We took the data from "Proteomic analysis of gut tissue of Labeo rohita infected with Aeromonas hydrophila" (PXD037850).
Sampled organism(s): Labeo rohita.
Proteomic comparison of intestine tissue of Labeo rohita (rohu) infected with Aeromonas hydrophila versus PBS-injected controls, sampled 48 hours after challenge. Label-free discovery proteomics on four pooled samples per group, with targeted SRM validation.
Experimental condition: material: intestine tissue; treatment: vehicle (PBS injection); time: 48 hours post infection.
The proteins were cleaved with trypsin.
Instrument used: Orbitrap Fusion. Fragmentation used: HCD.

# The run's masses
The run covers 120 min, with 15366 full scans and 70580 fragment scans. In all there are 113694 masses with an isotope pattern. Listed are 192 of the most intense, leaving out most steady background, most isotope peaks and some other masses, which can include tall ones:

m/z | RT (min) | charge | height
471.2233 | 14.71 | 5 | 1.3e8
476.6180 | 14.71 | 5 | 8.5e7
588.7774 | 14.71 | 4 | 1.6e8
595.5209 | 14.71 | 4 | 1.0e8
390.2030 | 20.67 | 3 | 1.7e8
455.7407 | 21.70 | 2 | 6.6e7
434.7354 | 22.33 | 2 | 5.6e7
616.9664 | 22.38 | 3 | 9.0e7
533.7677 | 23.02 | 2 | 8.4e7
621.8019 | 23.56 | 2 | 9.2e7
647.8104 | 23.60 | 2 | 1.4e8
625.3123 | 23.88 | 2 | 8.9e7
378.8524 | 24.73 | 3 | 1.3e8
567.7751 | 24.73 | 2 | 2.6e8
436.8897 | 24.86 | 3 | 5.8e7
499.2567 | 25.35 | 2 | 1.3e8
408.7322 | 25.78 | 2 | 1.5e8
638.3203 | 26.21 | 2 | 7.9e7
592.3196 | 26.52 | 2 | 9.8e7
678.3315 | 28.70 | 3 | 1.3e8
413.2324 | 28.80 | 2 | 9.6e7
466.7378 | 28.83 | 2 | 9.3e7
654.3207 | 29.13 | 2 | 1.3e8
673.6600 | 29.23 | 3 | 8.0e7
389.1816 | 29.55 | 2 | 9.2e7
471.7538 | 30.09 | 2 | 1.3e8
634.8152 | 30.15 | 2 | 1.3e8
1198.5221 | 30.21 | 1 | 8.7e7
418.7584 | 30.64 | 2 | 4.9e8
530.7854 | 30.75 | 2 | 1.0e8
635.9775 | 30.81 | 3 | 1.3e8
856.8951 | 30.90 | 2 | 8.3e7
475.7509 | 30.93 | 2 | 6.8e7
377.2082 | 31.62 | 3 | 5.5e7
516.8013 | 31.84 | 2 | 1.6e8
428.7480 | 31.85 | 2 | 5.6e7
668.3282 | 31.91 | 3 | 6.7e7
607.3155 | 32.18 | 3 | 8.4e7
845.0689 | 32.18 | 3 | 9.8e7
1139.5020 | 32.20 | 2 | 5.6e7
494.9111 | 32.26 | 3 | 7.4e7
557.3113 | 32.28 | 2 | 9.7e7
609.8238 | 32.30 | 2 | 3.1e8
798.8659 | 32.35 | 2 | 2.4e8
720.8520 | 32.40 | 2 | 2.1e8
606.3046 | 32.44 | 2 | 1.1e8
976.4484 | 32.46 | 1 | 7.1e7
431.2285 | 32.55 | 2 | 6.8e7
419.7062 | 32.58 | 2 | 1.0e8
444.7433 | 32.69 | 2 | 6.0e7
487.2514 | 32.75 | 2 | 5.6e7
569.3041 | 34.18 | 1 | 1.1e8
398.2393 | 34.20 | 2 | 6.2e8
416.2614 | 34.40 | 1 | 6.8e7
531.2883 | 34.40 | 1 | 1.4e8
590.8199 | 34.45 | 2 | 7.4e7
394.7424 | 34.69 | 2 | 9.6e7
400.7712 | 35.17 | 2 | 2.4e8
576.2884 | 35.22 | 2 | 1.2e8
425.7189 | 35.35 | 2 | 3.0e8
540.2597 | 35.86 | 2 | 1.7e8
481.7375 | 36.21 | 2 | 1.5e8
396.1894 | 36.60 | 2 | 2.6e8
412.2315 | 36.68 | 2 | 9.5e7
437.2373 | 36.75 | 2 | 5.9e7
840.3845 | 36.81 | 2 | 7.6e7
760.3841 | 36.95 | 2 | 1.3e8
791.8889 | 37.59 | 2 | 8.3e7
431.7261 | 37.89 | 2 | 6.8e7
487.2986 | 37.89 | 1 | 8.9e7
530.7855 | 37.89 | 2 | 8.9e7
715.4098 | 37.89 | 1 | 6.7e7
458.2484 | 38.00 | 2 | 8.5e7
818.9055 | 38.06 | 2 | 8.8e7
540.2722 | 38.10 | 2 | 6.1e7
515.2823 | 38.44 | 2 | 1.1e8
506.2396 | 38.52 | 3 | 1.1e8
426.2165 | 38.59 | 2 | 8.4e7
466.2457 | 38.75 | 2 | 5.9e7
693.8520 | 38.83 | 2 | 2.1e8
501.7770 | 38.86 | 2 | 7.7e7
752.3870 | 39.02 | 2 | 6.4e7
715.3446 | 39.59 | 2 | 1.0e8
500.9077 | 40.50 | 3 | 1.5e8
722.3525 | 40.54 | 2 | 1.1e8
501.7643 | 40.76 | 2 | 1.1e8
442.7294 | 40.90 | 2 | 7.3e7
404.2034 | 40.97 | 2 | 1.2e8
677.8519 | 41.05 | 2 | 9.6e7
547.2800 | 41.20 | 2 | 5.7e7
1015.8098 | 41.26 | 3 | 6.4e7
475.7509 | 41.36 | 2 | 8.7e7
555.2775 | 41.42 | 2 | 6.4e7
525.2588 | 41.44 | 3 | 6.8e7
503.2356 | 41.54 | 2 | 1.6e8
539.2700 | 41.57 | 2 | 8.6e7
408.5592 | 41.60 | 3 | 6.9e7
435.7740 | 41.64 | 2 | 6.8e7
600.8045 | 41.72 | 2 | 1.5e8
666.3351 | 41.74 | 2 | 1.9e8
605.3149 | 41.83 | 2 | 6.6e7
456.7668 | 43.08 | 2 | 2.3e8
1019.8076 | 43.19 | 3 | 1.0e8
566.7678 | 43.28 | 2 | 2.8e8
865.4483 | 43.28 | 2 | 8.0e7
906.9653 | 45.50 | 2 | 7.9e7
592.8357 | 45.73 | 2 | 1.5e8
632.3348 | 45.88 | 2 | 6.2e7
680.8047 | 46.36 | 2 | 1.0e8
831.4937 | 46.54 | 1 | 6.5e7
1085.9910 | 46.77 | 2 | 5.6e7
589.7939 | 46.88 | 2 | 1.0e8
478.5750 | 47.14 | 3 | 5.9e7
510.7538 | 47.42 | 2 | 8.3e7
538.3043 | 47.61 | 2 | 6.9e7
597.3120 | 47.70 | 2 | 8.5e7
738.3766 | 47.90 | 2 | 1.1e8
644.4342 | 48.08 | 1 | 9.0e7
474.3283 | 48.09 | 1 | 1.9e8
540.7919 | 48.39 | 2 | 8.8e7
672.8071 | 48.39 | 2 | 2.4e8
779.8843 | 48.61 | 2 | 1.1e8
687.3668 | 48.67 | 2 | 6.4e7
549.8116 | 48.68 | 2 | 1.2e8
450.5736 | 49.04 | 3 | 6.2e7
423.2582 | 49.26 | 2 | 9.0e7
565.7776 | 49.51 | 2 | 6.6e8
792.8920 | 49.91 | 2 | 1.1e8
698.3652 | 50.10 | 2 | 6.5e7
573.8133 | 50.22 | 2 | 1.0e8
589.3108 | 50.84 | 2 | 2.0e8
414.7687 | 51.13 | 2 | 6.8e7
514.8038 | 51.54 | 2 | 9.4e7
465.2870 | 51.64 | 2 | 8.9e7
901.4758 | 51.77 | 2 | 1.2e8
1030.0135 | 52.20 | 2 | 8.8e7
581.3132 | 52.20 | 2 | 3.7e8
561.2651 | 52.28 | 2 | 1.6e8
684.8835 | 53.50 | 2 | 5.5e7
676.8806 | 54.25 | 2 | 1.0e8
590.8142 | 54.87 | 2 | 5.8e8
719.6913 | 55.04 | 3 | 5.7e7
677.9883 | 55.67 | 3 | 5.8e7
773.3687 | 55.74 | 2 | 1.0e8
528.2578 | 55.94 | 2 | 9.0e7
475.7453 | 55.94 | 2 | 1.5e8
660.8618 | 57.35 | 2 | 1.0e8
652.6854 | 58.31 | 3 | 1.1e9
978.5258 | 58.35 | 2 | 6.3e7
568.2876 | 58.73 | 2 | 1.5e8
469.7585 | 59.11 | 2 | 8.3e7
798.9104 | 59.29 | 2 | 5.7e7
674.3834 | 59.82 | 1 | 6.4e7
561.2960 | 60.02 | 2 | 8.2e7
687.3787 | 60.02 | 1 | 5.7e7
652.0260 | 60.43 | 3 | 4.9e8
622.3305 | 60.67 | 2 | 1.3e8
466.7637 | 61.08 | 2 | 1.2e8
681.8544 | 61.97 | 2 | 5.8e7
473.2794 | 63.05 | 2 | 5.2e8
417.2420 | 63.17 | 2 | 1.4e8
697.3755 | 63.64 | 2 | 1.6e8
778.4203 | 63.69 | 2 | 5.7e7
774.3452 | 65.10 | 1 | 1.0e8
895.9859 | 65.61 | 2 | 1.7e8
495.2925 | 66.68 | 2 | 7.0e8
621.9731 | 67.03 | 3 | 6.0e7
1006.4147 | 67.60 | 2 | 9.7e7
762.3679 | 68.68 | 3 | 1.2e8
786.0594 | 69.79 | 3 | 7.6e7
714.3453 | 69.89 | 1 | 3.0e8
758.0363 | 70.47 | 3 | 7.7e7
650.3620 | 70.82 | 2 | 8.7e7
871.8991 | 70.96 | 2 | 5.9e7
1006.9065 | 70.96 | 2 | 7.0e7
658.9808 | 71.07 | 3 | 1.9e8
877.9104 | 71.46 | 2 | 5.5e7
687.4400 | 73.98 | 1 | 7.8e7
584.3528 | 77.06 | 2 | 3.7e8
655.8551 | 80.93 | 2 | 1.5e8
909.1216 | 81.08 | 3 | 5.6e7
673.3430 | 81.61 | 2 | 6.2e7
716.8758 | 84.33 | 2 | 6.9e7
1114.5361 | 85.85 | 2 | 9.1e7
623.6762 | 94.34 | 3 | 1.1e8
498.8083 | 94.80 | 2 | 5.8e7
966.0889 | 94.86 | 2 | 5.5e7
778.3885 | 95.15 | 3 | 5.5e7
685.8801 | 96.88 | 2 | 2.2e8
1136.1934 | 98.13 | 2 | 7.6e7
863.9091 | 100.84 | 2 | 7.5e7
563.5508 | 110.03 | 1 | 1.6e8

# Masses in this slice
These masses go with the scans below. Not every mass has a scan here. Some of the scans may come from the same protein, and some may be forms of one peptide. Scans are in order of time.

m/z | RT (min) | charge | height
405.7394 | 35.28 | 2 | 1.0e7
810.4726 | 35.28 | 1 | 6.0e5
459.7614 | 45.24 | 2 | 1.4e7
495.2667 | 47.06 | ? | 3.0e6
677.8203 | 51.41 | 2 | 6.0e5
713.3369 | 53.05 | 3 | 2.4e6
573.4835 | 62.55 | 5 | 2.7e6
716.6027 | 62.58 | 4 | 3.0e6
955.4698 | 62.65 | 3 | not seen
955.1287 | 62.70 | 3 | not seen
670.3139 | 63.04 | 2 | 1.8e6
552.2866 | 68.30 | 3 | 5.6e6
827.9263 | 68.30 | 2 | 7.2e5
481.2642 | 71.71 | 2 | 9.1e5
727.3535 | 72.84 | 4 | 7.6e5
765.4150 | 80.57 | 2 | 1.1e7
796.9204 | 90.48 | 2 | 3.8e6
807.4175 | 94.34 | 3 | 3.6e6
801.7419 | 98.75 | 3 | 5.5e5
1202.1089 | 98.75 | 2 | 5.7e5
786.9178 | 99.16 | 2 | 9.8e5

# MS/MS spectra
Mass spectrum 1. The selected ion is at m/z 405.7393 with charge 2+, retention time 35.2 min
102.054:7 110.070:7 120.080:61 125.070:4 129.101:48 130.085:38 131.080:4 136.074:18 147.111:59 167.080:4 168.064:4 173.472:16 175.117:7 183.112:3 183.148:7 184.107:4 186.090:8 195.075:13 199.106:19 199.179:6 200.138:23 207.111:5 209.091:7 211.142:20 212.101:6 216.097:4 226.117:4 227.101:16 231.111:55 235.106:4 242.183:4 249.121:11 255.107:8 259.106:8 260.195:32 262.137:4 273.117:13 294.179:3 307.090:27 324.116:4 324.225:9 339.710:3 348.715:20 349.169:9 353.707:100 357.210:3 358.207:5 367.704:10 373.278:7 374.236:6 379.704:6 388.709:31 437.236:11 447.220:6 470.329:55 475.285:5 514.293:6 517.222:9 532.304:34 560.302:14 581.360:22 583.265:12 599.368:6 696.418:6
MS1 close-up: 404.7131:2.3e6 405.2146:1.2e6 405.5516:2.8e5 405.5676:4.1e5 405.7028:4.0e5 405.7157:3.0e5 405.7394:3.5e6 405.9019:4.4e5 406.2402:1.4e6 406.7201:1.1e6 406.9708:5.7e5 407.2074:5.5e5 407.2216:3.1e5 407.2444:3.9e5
Interpreted peaks:
| m/z | ion |
|---|---|
| 147.111 | y1 +K |
| 260.195 | y2 +I |
| 373.278 | y3 +L |
| 470.329 | y4 +P |
| 599.368 | y5 +E |
| 696.418 | y6 +P |
| 348.715 | y6(2+) |
| 212.101 | b2 +NP |
| 129.101 | y1-H2O |
| 130.085 | y1-NH3 |
| 242.183 | y2-H2O |
| 581.360 | y5-H2O |
| 339.710 | y6-H2O(2+) |
| 195.075 | b2-NH3 |
| 324.116 | b3-NH3 |
| 184.107 | a2 |
| 324.225 | PLI internal |
| 437.236 | PEPL internal |
| 102.054 | immonium E |
Hits:
1. NPEPLIK 99%
Protein: Cadherin-17-like protein (ROHU_005002, A0A498NEK9)

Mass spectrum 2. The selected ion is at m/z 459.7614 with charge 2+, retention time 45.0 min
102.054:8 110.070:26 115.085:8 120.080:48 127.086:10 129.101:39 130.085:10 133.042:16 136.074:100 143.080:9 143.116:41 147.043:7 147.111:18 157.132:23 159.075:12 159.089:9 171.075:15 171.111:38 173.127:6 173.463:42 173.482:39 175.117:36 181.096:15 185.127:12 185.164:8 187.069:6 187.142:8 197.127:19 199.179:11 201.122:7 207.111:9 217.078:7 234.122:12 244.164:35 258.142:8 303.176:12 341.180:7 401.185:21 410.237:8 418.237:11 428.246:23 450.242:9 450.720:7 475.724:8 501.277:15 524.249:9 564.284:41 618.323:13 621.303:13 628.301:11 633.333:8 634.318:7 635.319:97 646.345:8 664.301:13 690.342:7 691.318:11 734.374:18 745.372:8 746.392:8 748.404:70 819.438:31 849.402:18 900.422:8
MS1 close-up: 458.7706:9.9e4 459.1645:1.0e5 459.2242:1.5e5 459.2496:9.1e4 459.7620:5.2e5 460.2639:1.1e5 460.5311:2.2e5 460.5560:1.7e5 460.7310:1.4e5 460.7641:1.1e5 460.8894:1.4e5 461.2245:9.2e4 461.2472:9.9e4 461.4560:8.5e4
Interpreted peaks:
| m/z | ion |
|---|---|
| 175.117 | y1 +R |
| 303.176 | y2 +Q |
| 450.242 | y3 +F |
| 564.284 | y4 +N |
| 635.319 | y5 +A |
| 748.404 | y6 +I |
| 819.438 | y7 +A |
| 171.111 | b2 +VA |
| 143.116 | a2 |
| 120.080 | immonium F |
Hits:
1. VAIANFQR 99%
Protein: Cadherin-17-like protein (ROHU_005002, A0A498NEK9)

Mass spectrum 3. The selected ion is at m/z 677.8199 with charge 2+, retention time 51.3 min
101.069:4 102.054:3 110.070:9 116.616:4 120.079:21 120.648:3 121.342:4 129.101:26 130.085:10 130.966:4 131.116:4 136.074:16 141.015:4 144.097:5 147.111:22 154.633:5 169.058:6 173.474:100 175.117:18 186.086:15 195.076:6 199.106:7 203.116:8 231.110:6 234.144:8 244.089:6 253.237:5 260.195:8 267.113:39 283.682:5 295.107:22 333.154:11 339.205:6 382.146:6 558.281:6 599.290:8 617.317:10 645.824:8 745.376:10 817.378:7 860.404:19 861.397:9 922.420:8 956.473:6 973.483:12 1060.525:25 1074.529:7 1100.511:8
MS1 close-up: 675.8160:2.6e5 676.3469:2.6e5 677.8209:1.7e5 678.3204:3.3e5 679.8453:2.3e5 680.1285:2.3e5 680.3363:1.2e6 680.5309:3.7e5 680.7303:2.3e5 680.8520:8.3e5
Interpreted peaks:
| m/z | ion |
|---|---|
| 147.111 | y1 +K |
| 260.195 | y2 +I |
| 617.317 | y6 |
| 745.376 | y7 +Q |
| 860.404 | y8 +D |
| 973.483 | y9 +I |
| 1060.525 | y10 +S |
| 295.107 | b2 +M(+15.99)F |
| 382.146 | b3 +S |
| 129.101 | y1-H2O |
| 130.085 | y1-NH3 |
| 956.473 | y9-NH3 |
| 231.110 | b2-CH4SO |
| 267.113 | a2 |
| 101.069 | immonium Q |
| 102.054 | immonium E |
| 120.079 | immonium F |
Hits:
1. M(+15.99)FSIDQGNGEIK 99%
Protein: Cadherin-17-like protein (ROHU_005002, A0A498NEK9)

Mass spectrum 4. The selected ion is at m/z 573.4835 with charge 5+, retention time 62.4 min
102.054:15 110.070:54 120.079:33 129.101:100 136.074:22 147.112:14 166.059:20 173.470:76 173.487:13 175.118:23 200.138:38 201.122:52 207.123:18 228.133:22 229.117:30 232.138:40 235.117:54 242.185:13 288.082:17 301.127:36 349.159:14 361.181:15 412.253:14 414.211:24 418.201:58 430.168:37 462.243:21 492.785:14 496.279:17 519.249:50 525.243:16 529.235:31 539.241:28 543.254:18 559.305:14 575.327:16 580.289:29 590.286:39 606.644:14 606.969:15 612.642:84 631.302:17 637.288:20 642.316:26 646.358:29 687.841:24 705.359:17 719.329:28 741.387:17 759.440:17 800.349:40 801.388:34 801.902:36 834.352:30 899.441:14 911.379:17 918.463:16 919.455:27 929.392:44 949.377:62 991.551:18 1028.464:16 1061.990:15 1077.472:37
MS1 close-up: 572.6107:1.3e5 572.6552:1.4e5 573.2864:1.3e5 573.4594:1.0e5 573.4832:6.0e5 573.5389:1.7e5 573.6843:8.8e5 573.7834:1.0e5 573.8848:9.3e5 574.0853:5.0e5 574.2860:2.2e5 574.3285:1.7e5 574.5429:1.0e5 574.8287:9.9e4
Interpreted peaks:
| m/z | ion |
|---|---|
| 175.118 | y1 +R |
| 232.138 | y2 +G |
| 361.181 | y3 +E |
| 418.201 | y4 +G |
| 519.249 | y5 +T |
| 590.286 | y6 +A |
| 719.329 | y7 +E |
| 834.352 | y8 +D |
| 949.377 | y9 +D |
| 1077.472 | y10 +K |
| 539.241 | y10(2+) |
| 631.302 | y12(2+) +AI |
| 687.841 | y13(2+) +L |
| 580.289 | y16(3+) +HNL |
| 918.463 | y17(2+) +P |
| 612.642 | y17(3+) |
| 1061.990 | y20(2+) +DGD |
| 229.117 | b2 +VE |
| 529.235 | b4 +YH |
| 642.316 | b5 +I |
| 741.387 | b6 +V |
| 1028.464 | b9 +DGD |
| 201.122 | a2 |
| 200.138 | NL-CO internal |
| 207.123 | PH-CO internal |
| 228.133 | NL internal |
| 235.117 | PH internal |
| 242.185 | IK internal |
| 288.082 | DGD internal |
| 301.127 | YH internal |
| 349.159 | PHN internal |
| 412.253 | NLLA internal |
| 414.211 | YHI internal |
| 430.168 | EYH internal |
| 462.243 | PHNL internal |
| 543.254 | EYHI internal |
| 575.327 | PHNLL internal |
| 646.358 | PHNLLA internal |
| 102.054 | immonium E |
| 110.070 | immonium H |
| 136.074 | immonium Y |
Hits:
1. VEYHIVDGDPHNLLAIKDDEATGEGR 99%
Protein: Cadherin-17-like protein (ROHU_005002, A0A498NEK9)

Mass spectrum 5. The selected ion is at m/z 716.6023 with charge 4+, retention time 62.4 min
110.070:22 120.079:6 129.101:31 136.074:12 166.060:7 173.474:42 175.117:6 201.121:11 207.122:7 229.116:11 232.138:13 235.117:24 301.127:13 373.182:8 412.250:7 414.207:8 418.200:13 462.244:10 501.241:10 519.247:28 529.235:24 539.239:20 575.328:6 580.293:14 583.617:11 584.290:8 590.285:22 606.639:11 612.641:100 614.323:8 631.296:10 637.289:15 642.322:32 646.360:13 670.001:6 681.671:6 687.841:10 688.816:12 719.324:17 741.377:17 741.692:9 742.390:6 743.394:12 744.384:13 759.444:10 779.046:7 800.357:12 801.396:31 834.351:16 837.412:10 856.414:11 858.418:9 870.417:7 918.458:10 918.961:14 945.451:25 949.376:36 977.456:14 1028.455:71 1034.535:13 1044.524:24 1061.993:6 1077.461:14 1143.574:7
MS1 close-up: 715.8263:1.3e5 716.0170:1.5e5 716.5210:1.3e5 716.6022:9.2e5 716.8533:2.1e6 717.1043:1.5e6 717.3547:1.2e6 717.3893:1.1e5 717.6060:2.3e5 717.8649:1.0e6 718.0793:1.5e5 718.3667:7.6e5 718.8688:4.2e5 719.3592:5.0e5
Same neutral mass as scan 4, in a different charge state and at about the same time. Shared peaks include that scan's y10, y10(2+), y12(2+), y13(2+), y16(3+), y17(2+), y17(3+) and y20(2+).
Interpreted peaks:
| m/z | ion |
|---|---|
| 175.117 | y1 +R |
| 232.138 | y2 +G |
| 418.200 | y4 +GE |
| 519.247 | y5 +T |
| 590.285 | y6 +A |
| 719.324 | y7 +E |
| 834.351 | y8 +D |
| 949.376 | y9 +D |
| 1077.461 | y10 +K |
| 539.239 | y10(2+) |
| 631.296 | y12(2+) +AI |
| 687.841 | y13(2+) +L |
| 744.384 | y14(2+) +L |
| 801.396 | y15(2+) +N |
| 580.293 | y16(3+) +H |
| 918.458 | y17(2+) +P |
| 612.641 | y17(3+) |
| 1061.993 | y20(2+) +DGD |
| 779.046 | y22(3+) +IV |
| 229.116 | b2 +VE |
| 529.235 | b4 +YH |
| 642.322 | b5 +I |
| 856.414 | b7 +VD |
| 1028.455 | b9 +GD |
| 837.412 | b15(2+) |
| 501.241 | y5-H2O |
| 201.121 | a2 |
| 614.323 | a5 |
| 207.122 | PH-CO internal |
| 235.117 | PH internal |
| 301.127 | YH internal |
| 412.250 | NLLA internal |
| 414.207 | YHI internal |
| 462.244 | PHNL internal |
| 575.328 | PHNLL internal |
| 646.360 | PHNLLA internal |
| 110.070 | immonium H |
| 136.074 | immonium Y |
| 918.961 | y17(2+) iso1 |
Hits:
1. VEYHIVDGDPHNLLAIKDDEATGEGR 99%
Protein: Cadherin-17-like protein (ROHU_005002, A0A498NEK9)

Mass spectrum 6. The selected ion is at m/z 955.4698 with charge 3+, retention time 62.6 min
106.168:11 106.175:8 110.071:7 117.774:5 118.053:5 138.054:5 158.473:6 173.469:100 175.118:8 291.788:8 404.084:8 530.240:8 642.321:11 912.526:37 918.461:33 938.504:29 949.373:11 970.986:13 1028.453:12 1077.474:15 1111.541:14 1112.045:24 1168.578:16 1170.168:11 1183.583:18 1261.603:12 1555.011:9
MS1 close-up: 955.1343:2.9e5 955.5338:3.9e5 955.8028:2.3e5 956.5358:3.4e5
Interpreted peaks:
| m/z | ion |
|---|---|
| 175.118 | y1 +R |
| 949.373 | y9 |
| 1077.474 | y10 +K |
| 1261.603 | y12 +AI |
| 918.461 | y17(2+) |
| 1111.541 | y21(2+) |
| 642.321 | b5 |
| 1028.453 | b9 |
| 530.240 | y10-H2O(2+) |
| 110.071 | immonium H |
| 1112.045 | y21(2+) iso1 |
Hits:
1. VEYHIVDGDPHNLLAIKDDEATGEGR isolated at M+1 60%
Protein: Cadherin-17-like protein (ROHU_005002, A0A498NEK9), if the peptide is right

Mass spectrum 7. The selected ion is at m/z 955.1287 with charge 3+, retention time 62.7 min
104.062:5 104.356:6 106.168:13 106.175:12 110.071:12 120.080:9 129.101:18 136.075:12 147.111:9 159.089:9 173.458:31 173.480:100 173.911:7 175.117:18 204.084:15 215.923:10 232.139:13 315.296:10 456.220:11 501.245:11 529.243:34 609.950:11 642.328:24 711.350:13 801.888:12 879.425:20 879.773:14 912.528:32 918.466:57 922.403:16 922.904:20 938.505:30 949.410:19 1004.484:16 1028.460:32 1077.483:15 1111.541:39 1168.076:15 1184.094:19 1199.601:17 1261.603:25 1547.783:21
The same neutral mass as scan 5, in a different charge state and at about the same time. Recurring here: scan 5's b4, b5, b9, y1, y2, y10 and y17(2+).
Interpreted peaks:
| m/z | ion |
|---|---|
| 175.117 | y1 +R |
| 232.139 | y2 +G |
| 1077.483 | y10 |
| 1261.603 | y12 +AI |
| 918.466 | y17(2+) |
| 1004.484 | y19(2+) +GD |
| 1111.541 | y21(2+) +VD |
| 1168.076 | y22(2+) +I |
| 529.243 | b4 |
| 642.328 | b5 +I |
| 1028.460 | b9 |
| 801.888 | b14(2+) |
| 501.245 | y5-H2O |
| 110.071 | immonium H |
| 136.075 | immonium Y |
Hits:
1. VEYHIVDGDPHNLLAIKDDEATGEGR 90%
Protein: Cadherin-17-like protein (ROHU_005002, A0A498NEK9)

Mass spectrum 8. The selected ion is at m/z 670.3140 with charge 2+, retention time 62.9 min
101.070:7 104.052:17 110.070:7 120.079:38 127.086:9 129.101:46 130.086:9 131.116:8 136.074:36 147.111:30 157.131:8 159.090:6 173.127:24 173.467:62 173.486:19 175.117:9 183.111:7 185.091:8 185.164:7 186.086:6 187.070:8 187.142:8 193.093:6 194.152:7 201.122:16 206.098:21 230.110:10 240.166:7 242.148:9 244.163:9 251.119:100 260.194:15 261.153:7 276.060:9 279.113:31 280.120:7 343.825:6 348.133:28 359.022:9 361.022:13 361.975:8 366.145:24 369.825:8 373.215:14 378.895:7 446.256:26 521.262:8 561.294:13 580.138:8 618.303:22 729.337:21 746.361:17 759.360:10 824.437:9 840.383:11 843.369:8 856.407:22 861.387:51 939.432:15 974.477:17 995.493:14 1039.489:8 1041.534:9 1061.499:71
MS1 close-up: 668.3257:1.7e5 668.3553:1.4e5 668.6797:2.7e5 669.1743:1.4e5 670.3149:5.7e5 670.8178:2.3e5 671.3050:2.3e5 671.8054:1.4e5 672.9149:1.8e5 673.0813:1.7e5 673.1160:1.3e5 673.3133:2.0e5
Interpreted peaks:
| m/z | ion |
|---|---|
| 147.111 | y1 +K |
| 260.194 | y2 +I |
| 446.256 | y4 +GE |
| 618.303 | y6 +GN(+0.98) |
| 746.361 | y7 +Q |
| 861.387 | y8 +D |
| 974.477 | y9 +I |
| 1061.499 | y10 +S |
| 279.113 | b2 +MF |
| 366.145 | b3 +S |
| 129.101 | y1-H2O |
| 130.086 | y1-NH3 |
| 729.337 | y7-NH3 |
| 843.369 | y8-H2O |
| 348.133 | b3-H2O |
| 251.119 | a2 |
| 173.127 | SI-CO internal |
| 183.111 | SI-H2O internal |
| 186.086 | QG internal |
| 187.070 | GE internal |
| 201.122 | SI internal |
| 101.070 | immonium Q |
| 104.052 | immonium M |
| 120.079 | immonium F |
Hits:
1. MFSIDQGN(+0.98)GEIK 98%
Protein: Cadherin-17-like protein (ROHU_005002, A0A498NEK9)

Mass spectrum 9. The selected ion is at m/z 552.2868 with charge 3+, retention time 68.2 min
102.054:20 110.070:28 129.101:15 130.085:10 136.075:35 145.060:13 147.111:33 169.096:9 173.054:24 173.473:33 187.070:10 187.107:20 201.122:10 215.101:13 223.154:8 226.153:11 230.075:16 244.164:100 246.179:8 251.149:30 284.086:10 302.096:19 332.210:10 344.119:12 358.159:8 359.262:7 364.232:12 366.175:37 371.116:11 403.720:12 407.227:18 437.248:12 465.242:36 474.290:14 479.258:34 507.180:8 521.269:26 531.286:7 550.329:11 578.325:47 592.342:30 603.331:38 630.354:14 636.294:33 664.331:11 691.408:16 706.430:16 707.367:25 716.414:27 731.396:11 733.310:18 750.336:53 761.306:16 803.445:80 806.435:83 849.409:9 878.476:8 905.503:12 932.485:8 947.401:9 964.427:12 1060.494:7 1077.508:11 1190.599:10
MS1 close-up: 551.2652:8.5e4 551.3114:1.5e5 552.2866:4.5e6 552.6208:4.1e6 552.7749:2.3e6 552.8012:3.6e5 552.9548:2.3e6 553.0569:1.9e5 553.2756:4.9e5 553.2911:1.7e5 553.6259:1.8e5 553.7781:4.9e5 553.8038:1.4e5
Interpreted peaks:
| m/z | ion |
|---|---|
| 147.111 | y1 +K |
| 244.164 | y2 +P |
| 407.227 | y3 +Y |
| 521.269 | y4 +N |
| 636.294 | y5 +D |
| 750.336 | y6 +N |
| 849.409 | y7 +V |
| 964.427 | y8 +D |
| 1077.508 | y9 +L |
| 1190.599 | y10 +L |
| 664.331 | y11(2+) +H |
| 215.101 | b2 +VD |
| 465.242 | b4 +IH |
| 578.325 | b5 +L |
| 691.408 | b6 +L |
| 806.435 | b7 +D |
| 403.720 | b7(2+) |
| 905.503 | b8 +V |
| 129.101 | y1-H2O |
| 130.085 | y1-NH3 |
| 226.153 | y2-H2O |
| 733.310 | y6-NH3 |
| 947.401 | y8-NH3 |
| 1060.494 | y9-NH3 |
| 187.107 | a2 |
| 437.248 | a4 |
| 550.329 | a5 |
| 223.154 | IH-CO internal |
| 230.075 | ND internal |
| 251.149 | IH internal |
| 344.119 | NDN internal |
| 364.232 | IHL internal |
| 366.175 | DIH internal |
| 479.258 | DIHL internal |
| 507.180 | NDNY internal |
| 110.070 | immonium H |
| 136.075 | immonium Y |
Hits:
1. VDIHLLDVNDNYPK 99%
Protein: Cadherin-17-like protein (ROHU_005002, A0A498NEK9)
Probably co-isolated: DGESLEDLVK [z=2] - b2 173.054, y2 246.179, b3 302.096, y3 359.262, y4 474.290, y5 603.331, y6 716.414, y7 803.445, y8 932.485

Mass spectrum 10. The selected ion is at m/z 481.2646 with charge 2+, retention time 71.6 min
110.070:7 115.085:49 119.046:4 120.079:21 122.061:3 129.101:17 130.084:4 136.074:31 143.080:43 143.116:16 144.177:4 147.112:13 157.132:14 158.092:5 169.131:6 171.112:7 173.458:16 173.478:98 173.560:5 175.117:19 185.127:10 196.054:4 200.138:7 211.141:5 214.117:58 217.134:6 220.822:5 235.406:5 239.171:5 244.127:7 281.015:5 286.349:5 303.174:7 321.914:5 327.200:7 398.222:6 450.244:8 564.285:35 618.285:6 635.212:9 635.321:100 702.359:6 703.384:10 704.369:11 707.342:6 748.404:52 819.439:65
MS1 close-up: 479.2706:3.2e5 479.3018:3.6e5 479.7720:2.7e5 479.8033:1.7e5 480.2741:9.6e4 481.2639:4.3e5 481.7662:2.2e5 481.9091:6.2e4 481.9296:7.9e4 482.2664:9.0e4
Compared with scan 2, this peptide measures about 43.01 Da heavier. The peaks in common include that scan's y1, y2, y3, y4, y5, y6 and y7. Shifted by that mass: that scan's b2 to 214.117.
Interpreted peaks:
| m/z | ion |
|---|---|
| 175.117 | y1 +R |
| 303.174 | y2 +Q |
| 450.244 | y3 +F |
| 564.285 | y4 +N |
| 635.321 | y5 +A |
| 748.404 | y6 +I |
| 819.439 | y7 +A |
| 143.080 | b1 +(+43.01)-V |
| 214.117 | b2 +A |
| 327.200 | b3 +I |
| 158.092 | y1-NH3 |
| 115.085 | a1 |
| 157.132 | AI-CO internal |
| 185.127 | AI internal |
| 120.079 | immonium F |
Hits:
1. (+43.01)-VAIANFQR 85%
Protein: Cadherin-17-like protein (ROHU_005002, A0A498NEK9)

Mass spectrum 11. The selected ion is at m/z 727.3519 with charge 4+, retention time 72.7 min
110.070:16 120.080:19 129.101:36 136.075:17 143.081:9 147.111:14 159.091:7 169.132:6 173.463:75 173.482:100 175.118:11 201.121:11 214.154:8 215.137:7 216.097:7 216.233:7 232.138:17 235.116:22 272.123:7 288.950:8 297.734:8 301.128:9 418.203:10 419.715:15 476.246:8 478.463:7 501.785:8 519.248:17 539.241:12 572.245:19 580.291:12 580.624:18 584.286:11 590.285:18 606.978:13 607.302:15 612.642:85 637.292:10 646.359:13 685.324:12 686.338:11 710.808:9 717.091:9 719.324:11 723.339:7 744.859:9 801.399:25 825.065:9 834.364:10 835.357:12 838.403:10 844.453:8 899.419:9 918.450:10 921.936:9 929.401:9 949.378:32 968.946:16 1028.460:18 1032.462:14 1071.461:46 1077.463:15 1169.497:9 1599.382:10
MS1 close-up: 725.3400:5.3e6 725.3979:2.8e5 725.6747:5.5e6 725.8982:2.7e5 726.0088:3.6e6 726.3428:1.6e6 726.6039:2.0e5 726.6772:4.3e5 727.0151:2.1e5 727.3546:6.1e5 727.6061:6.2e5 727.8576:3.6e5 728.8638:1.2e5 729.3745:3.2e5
Compared with scan 4, this peptide measures about 43.00 Da heavier. The peaks in common include scan 4's y7, y8, y9, y10, y10(2+), y16(3+), y17(2+) and y17(3+). Shifted by that mass: scan 4's b2 to 272.123, b4 to 572.245, b5 to 685.324, b9 to 1071.461.
Interpreted peaks:
| m/z | ion |
|---|---|
| 175.118 | y1 +R |
| 232.138 | y2 +G |
| 418.203 | y4 +GE |
| 519.248 | y5 +T |
| 590.285 | y6 +A |
| 719.324 | y7 +E |
| 834.364 | y8 +D |
| 949.378 | y9 +D |
| 1077.463 | y10 +K |
| 539.241 | y10(2+) |
| 801.399 | y15(2+) |
| 580.291 | y16(3+) +H |
| 918.450 | y17(2+) +P |
| 612.642 | y17(3+) |
| 143.081 | b1 +(+43.01)-V |
| 272.123 | b2 +E |
| 572.245 | b4 +YH |
| 685.324 | b5 +I |
| 899.419 | b7 +VD |
| 1071.461 | b9 +GD |
| 235.116 | PH internal |
| 301.128 | YH internal |
| 646.359 | PHNLLA internal |
| 110.070 | immonium H |
| 136.075 | immonium Y |
| 580.624 | y16(3+) iso1 |
Hits:
1. (+43.01)-VEYHIVDGDPHNLLAIKDDEATGEGR 85%
Protein: Cadherin-17-like protein (ROHU_005002, A0A498NEK9)

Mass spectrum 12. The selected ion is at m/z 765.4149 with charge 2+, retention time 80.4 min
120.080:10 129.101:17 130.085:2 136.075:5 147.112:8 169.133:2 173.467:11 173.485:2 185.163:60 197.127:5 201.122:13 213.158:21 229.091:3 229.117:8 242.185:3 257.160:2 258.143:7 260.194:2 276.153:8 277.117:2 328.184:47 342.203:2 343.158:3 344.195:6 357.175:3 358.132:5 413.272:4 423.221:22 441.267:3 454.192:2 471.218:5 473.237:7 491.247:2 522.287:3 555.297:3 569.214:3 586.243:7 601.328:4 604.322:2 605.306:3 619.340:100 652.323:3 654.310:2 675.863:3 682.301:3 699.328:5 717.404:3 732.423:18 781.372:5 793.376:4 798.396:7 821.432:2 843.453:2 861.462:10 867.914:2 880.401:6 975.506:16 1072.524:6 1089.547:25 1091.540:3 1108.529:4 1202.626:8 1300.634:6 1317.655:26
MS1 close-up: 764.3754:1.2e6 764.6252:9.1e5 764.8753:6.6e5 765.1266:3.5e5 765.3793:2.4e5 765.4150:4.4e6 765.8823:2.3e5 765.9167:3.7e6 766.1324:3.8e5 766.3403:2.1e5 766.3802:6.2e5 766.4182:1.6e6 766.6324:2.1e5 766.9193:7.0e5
Interpreted peaks:
| m/z | ion |
|---|---|
| 147.112 | y1 +K |
| 276.153 | y2 +E |
| 423.221 | y3 +F |
| 522.287 | y4 +V |
| 619.340 | y5 +P |
| 732.423 | y6 +I |
| 861.462 | y7 +E |
| 975.506 | y8 +N |
| 1089.547 | y9 +N |
| 1202.626 | y10 +L |
| 1317.655 | y11 +D |
| 213.158 | b2 +VI |
| 328.184 | b3 +D |
| 441.267 | b4 +L |
| 798.396 | b7 +NNE |
| 129.101 | y1-H2O |
| 130.085 | y1-NH3 |
| 258.143 | y2-H2O |
| 601.328 | y5-H2O |
| 843.453 | y7-H2O |
| 1072.524 | y9-NH3 |
| 1300.634 | y11-NH3 |
| 652.323 | b6-NH3 |
| 781.372 | b7-NH3 |
| 185.163 | a2 |
| 413.272 | a4 |
| 169.133 | PV-CO internal |
| 197.127 | PV internal |
| 201.122 | ID-CO internal |
| 229.091 | NN internal |
| 229.117 | ID internal |
| 277.117 | FE internal |
| 343.158 | DLN internal |
| 344.195 | PVF internal |
| 357.175 | NEI internal |
| 358.132 | NNE internal |
| 471.218 | LNNE internal |
| 473.237 | PVFE internal |
| 120.080 | immonium F |
Hits:
1. VIDLNNEIPVFEK 99%
Protein: Cadherin-17-like protein (ROHU_005002, A0A498NEK9)

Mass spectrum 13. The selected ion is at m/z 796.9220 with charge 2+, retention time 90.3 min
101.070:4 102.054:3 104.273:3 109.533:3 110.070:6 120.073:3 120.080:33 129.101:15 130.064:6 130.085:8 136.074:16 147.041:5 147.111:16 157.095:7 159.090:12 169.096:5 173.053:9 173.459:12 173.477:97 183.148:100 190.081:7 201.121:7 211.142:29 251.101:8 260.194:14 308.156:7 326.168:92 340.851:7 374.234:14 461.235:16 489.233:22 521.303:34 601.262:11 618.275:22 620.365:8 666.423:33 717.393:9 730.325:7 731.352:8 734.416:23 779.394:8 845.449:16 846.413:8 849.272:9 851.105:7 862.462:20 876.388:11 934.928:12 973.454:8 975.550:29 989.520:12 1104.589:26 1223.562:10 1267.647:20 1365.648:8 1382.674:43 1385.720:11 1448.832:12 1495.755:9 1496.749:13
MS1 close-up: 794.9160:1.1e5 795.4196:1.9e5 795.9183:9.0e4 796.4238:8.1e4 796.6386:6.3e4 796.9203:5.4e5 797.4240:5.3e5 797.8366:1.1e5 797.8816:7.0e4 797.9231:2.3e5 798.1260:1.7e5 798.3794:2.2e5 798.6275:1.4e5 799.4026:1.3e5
Interpreted peaks:
| m/z | ion |
|---|---|
| 147.111 | y1 +K |
| 260.194 | y2 +L |
| 374.234 | y3 +N |
| 521.303 | y4 +F |
| 620.365 | y5 +V |
| 734.416 | y6 +N |
| 862.462 | y7 +Q |
| 975.550 | y8 +L |
| 1104.589 | y9 +E |
| 1267.647 | y10 +Y |
| 1382.674 | y11 +D |
| 1495.755 | y12 +L |
| 211.142 | b2 +PL |
| 326.168 | b3 +D |
| 489.233 | b4 +Y |
| 618.275 | b5 +E |
| 731.352 | b6 +L |
| 973.454 | b8 +QN |
| 129.101 | y1-H2O |
| 130.085 | y1-NH3 |
| 717.393 | y6-NH3 |
| 845.449 | y7-NH3 |
| 1365.648 | y11-NH3 |
| 308.156 | b3-H2O |
| 183.148 | a2 |
| 461.235 | a4 |
| 101.070 | immonium Q |
| 102.054 | immonium E |
| 120.080 | immonium F |
| 136.074 | immonium Y |
| 1496.749 | y12 iso1 |
Hits:
1. PLDYELQNVFNLK 99%
Protein: Cadherin-17-like protein (ROHU_005002, A0A498NEK9)

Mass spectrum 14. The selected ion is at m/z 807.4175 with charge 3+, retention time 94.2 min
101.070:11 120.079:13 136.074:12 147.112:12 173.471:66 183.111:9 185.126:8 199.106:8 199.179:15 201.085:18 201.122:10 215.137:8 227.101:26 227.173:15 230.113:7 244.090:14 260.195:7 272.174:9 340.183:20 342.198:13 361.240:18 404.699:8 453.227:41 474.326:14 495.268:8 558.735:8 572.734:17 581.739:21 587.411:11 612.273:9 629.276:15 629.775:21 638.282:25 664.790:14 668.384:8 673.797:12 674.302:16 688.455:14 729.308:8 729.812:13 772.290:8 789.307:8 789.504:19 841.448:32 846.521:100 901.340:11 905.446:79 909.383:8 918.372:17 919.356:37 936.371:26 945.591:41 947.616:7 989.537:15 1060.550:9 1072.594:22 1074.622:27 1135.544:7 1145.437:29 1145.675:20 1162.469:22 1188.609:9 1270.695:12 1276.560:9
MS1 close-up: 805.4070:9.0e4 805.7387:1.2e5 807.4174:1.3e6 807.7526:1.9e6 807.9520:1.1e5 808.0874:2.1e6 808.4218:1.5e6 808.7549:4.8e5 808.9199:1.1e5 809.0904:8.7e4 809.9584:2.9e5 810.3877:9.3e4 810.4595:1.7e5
Interpreted peaks:
| m/z | ion |
|---|---|
| 147.112 | y1 +K |
| 260.195 | y2 +I |
| 361.240 | y3 +T |
| 474.326 | y4 +L |
| 587.411 | y5 +L |
| 688.455 | y6 +T |
| 789.504 | y7 +T |
| 846.521 | y8 +G |
| 945.591 | y9 +V |
| 1074.622 | y10 +E |
| 1145.675 | y11 +A |
| 244.090 | b2 +QD |
| 789.307 | b7 |
| 936.371 | b8 +F |
| 1162.469 | b10 +PE |
| 581.739 | b10(2+) |
| 638.282 | b11(2+) +L |
| 673.797 | b12(2+) +A |
| 772.290 | b7-NH3 |
| 918.372 | b8-H2O |
| 919.356 | b8-NH3 |
| 1145.437 | b10-NH3 |
| 572.734 | b10-H2O(2+) |
| 629.276 | b11-H2O(2+) |
| 629.775 | b11-NH3(2+) |
| 664.790 | b12-H2O(2+) |
| 729.308 | b13-H2O(2+) |
| 729.812 | b13-NH3(2+) |
| 101.070 | a1 |
| 185.126 | LA internal |
| 199.106 | PE-CO internal |
| 201.085 | AE internal |
| 215.137 | TL internal |
| 227.101 | PE internal |
| 340.183 | PEL internal |
| 120.079 | immonium F |
| 136.074 | immonium Y |
| 674.302 | b12(2+) iso1 |
Hits:
1. QDYGTHSFPELAEVGTTLLTIK 99%
Protein: Cadherin-17-like protein (ROHU_005002, A0A498NEK9)
Probably co-isolated: LLDFGSLSNLQVTQPPVGM(+15.99)NFK [z=3] - b2 227.173, b3 342.198, y5 612.273, y8 905.446, b11 1188.609

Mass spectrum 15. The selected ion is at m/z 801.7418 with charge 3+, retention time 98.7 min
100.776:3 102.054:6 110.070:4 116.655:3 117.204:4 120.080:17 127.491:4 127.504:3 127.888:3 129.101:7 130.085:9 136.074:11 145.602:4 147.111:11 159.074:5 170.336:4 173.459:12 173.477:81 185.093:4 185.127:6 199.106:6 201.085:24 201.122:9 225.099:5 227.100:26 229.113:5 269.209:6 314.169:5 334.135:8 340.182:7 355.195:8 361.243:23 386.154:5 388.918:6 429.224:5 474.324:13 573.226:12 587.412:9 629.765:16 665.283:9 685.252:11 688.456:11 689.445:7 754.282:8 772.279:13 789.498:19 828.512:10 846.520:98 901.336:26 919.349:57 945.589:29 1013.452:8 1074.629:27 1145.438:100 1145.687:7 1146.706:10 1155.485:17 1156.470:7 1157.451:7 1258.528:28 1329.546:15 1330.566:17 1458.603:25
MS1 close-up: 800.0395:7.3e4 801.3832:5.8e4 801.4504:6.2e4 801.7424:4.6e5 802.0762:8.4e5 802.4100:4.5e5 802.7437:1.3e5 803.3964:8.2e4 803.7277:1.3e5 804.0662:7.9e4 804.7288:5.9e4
Relative to scan 14, this peptide measures about 17.03 Da lighter. Recurring here: scan 14's y3, y4, y5, y6, y7, y8, y9 and y10. Shifted by that mass, divided by the ion's charge: scan 14's b7 to 772.279, b8 to 919.349, b10 to 1145.438, b10(2+) to 573.226, b11(2+) to 629.765.
Interpreted peaks:
| m/z | ion |
|---|---|
| 147.111 | y1 +K |
| 361.243 | y3 +TI |
| 474.324 | y4 +L |
| 587.412 | y5 +L |
| 688.456 | y6 +T |
| 789.498 | y7 +T |
| 846.520 | y8 +G |
| 945.589 | y9 +V |
| 1074.629 | y10 +E |
| 685.252 | b6 |
| 772.279 | b7 +S |
| 919.349 | b8 +F |
| 1145.438 | b10 +PE |
| 573.226 | b10(2+) |
| 1258.528 | b11 +L |
| 629.765 | b11(2+) |
| 1329.546 | b12 +A |
| 665.283 | b12(2+) |
| 1458.603 | b13 +E |
| 129.101 | y1-H2O |
| 130.085 | y1-NH3 |
| 828.512 | y8-H2O |
| 754.282 | b7-H2O |
| 901.336 | b8-H2O |
| 1013.452 | b19-NH3(2+) |
| 159.074 | GT internal |
| 185.127 | LA internal |
| 199.106 | PE-CO internal |
| 201.085 | AE internal |
| 227.100 | PE internal |
| 314.169 | ELA internal |
| 340.182 | PEL internal |
| 102.054 | immonium E |
| 110.070 | immonium H |
| 120.080 | immonium F |
| 136.074 | immonium Y |
Hits:
1. (-17.03)-QDYGTHSFPELAEVGTTLLTIK 99%
Protein: Cadherin-17-like protein (ROHU_005002, A0A498NEK9)

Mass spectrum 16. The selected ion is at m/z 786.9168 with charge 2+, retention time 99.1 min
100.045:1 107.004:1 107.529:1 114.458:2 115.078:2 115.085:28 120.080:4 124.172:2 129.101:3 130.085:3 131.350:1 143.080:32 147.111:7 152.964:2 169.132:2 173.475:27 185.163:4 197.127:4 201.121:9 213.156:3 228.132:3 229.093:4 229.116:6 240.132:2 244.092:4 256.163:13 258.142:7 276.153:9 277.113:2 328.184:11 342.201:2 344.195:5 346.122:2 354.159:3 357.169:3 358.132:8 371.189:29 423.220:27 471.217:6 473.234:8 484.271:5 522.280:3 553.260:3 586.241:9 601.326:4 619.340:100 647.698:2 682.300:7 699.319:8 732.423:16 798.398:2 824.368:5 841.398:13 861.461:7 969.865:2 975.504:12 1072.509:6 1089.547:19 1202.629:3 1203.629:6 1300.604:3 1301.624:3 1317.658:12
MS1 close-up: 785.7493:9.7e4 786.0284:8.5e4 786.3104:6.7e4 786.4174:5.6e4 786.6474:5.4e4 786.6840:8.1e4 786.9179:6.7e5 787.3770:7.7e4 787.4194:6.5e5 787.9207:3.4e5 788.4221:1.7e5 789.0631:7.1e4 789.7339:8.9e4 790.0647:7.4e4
Relative to scan 12, this peptide measures about 43.00 Da heavier. Recurring here: that scan's y3, y5, y6, y7, y8, y9, y10 and y11. Shifted by that mass: scan 12's b2 to 256.163, b3 to 371.189, b4 to 484.271, b7 to 841.398.
Interpreted peaks:
| m/z | ion |
|---|---|
| 147.111 | y1 +K |
| 276.153 | y2 +E |
| 423.220 | y3 +F |
| 619.340 | y5 +PV |
| 732.423 | y6 +I |
| 861.461 | y7 +E |
| 975.504 | y8 +N |
| 1089.547 | y9 +N |
| 1202.629 | y10 +L |
| 1317.658 | y11 +D |
| 143.080 | b1 +(+43.01)-V |
| 256.163 | b2 +I |
| 371.189 | b3 +D |
| 484.271 | b4 +L |
| 841.398 | b7 +NNE |
| 129.101 | y1-H2O |
| 130.085 | y1-NH3 |
| 258.142 | y2-H2O |
| 601.326 | y5-H2O |
| 824.368 | b7-NH3 |
| 115.085 | a1 |
| 169.132 | PV-CO internal |
| 197.127 | PV internal |
| 201.121 | ID-CO internal |
| 228.132 | LN internal |
| 229.093 | NN internal |
| 229.116 | ID internal |
| 244.092 | NE internal |
| 342.201 | IDL internal |
| 344.195 | PVF internal |
| 358.132 | NNE internal |
| 471.217 | LNNE internal |
| 473.234 | PVFE internal |
| 120.080 | immonium F |
Hits:
1. (+43.01)-VIDLNNEIPVFEK 80%
Protein: Cadherin-17-like protein (ROHU_005002, A0A498NEK9), if the peptide is right

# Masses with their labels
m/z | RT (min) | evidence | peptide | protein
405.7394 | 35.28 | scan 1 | NPEPLIK | Cadherin-17-like protein (A0A498NEK9)
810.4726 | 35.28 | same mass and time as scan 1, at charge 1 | NPEPLIK | Cadherin-17-like protein (A0A498NEK9)
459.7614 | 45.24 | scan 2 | VAIANFQR | Cadherin-17-like protein (A0A498NEK9)
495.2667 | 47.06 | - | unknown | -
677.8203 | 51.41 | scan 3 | M(+15.99)FSIDQGNGEIK | Cadherin-17-like protein (A0A498NEK9)
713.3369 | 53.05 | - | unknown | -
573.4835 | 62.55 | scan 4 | VEYHIVDGDPHNLLAIKDDEATGEGR | Cadherin-17-like protein (A0A498NEK9)
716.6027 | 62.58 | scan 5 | VEYHIVDGDPHNLLAIKDDEATGEGR | Cadherin-17-like protein (A0A498NEK9)
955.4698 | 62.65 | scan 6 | VEYHIVDGDPHNLLAIKDDEATGEGR isolated at M+1 (uncertain) | Cadherin-17-like protein (A0A498NEK9), if the peptide is right
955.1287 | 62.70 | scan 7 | VEYHIVDGDPHNLLAIKDDEATGEGR | Cadherin-17-like protein (A0A498NEK9)
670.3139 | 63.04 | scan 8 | MFSIDQGN(+0.98)GEIK | Cadherin-17-like protein (A0A498NEK9)
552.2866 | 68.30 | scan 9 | VDIHLLDVNDNYPK | Cadherin-17-like protein (A0A498NEK9)
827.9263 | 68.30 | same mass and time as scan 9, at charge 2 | VDIHLLDVNDNYPK | Cadherin-17-like protein (A0A498NEK9)
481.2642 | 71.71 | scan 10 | (+43.01)-VAIANFQR | Cadherin-17-like protein (A0A498NEK9)
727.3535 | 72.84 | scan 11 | (+43.01)-VEYHIVDGDPHNLLAIKDDEATGEGR | Cadherin-17-like protein (A0A498NEK9)
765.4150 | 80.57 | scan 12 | VIDLNNEIPVFEK | Cadherin-17-like protein (A0A498NEK9)
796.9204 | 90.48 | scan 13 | PLDYELQNVFNLK | Cadherin-17-like protein (A0A498NEK9)
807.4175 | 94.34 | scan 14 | QDYGTHSFPELAEVGTTLLTIK | Cadherin-17-like protein (A0A498NEK9)
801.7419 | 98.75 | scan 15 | (-17.03)-QDYGTHSFPELAEVGTTLLTIK | Cadherin-17-like protein (A0A498NEK9)
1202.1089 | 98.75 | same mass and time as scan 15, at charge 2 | (-17.03)-QDYGTHSFPELAEVGTTLLTIK | Cadherin-17-like protein (A0A498NEK9)
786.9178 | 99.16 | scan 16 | (+43.01)-VIDLNNEIPVFEK (uncertain) | Cadherin-17-like protein (A0A498NEK9), if the peptide is right

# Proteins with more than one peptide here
- Scans 1, 2, 3, 4, 5, 7, 8, 9, 10, 11, 12, 13, 14 and 15: 8 peptides of Cadherin-17-like protein (ROHU_005002, A0A498NEK9). These scans cover residues 385-404, 431-465, 479-504, 510-522, 527-533 and 645-658 of its 813 residues. Scans 6 and 16 may belong here too.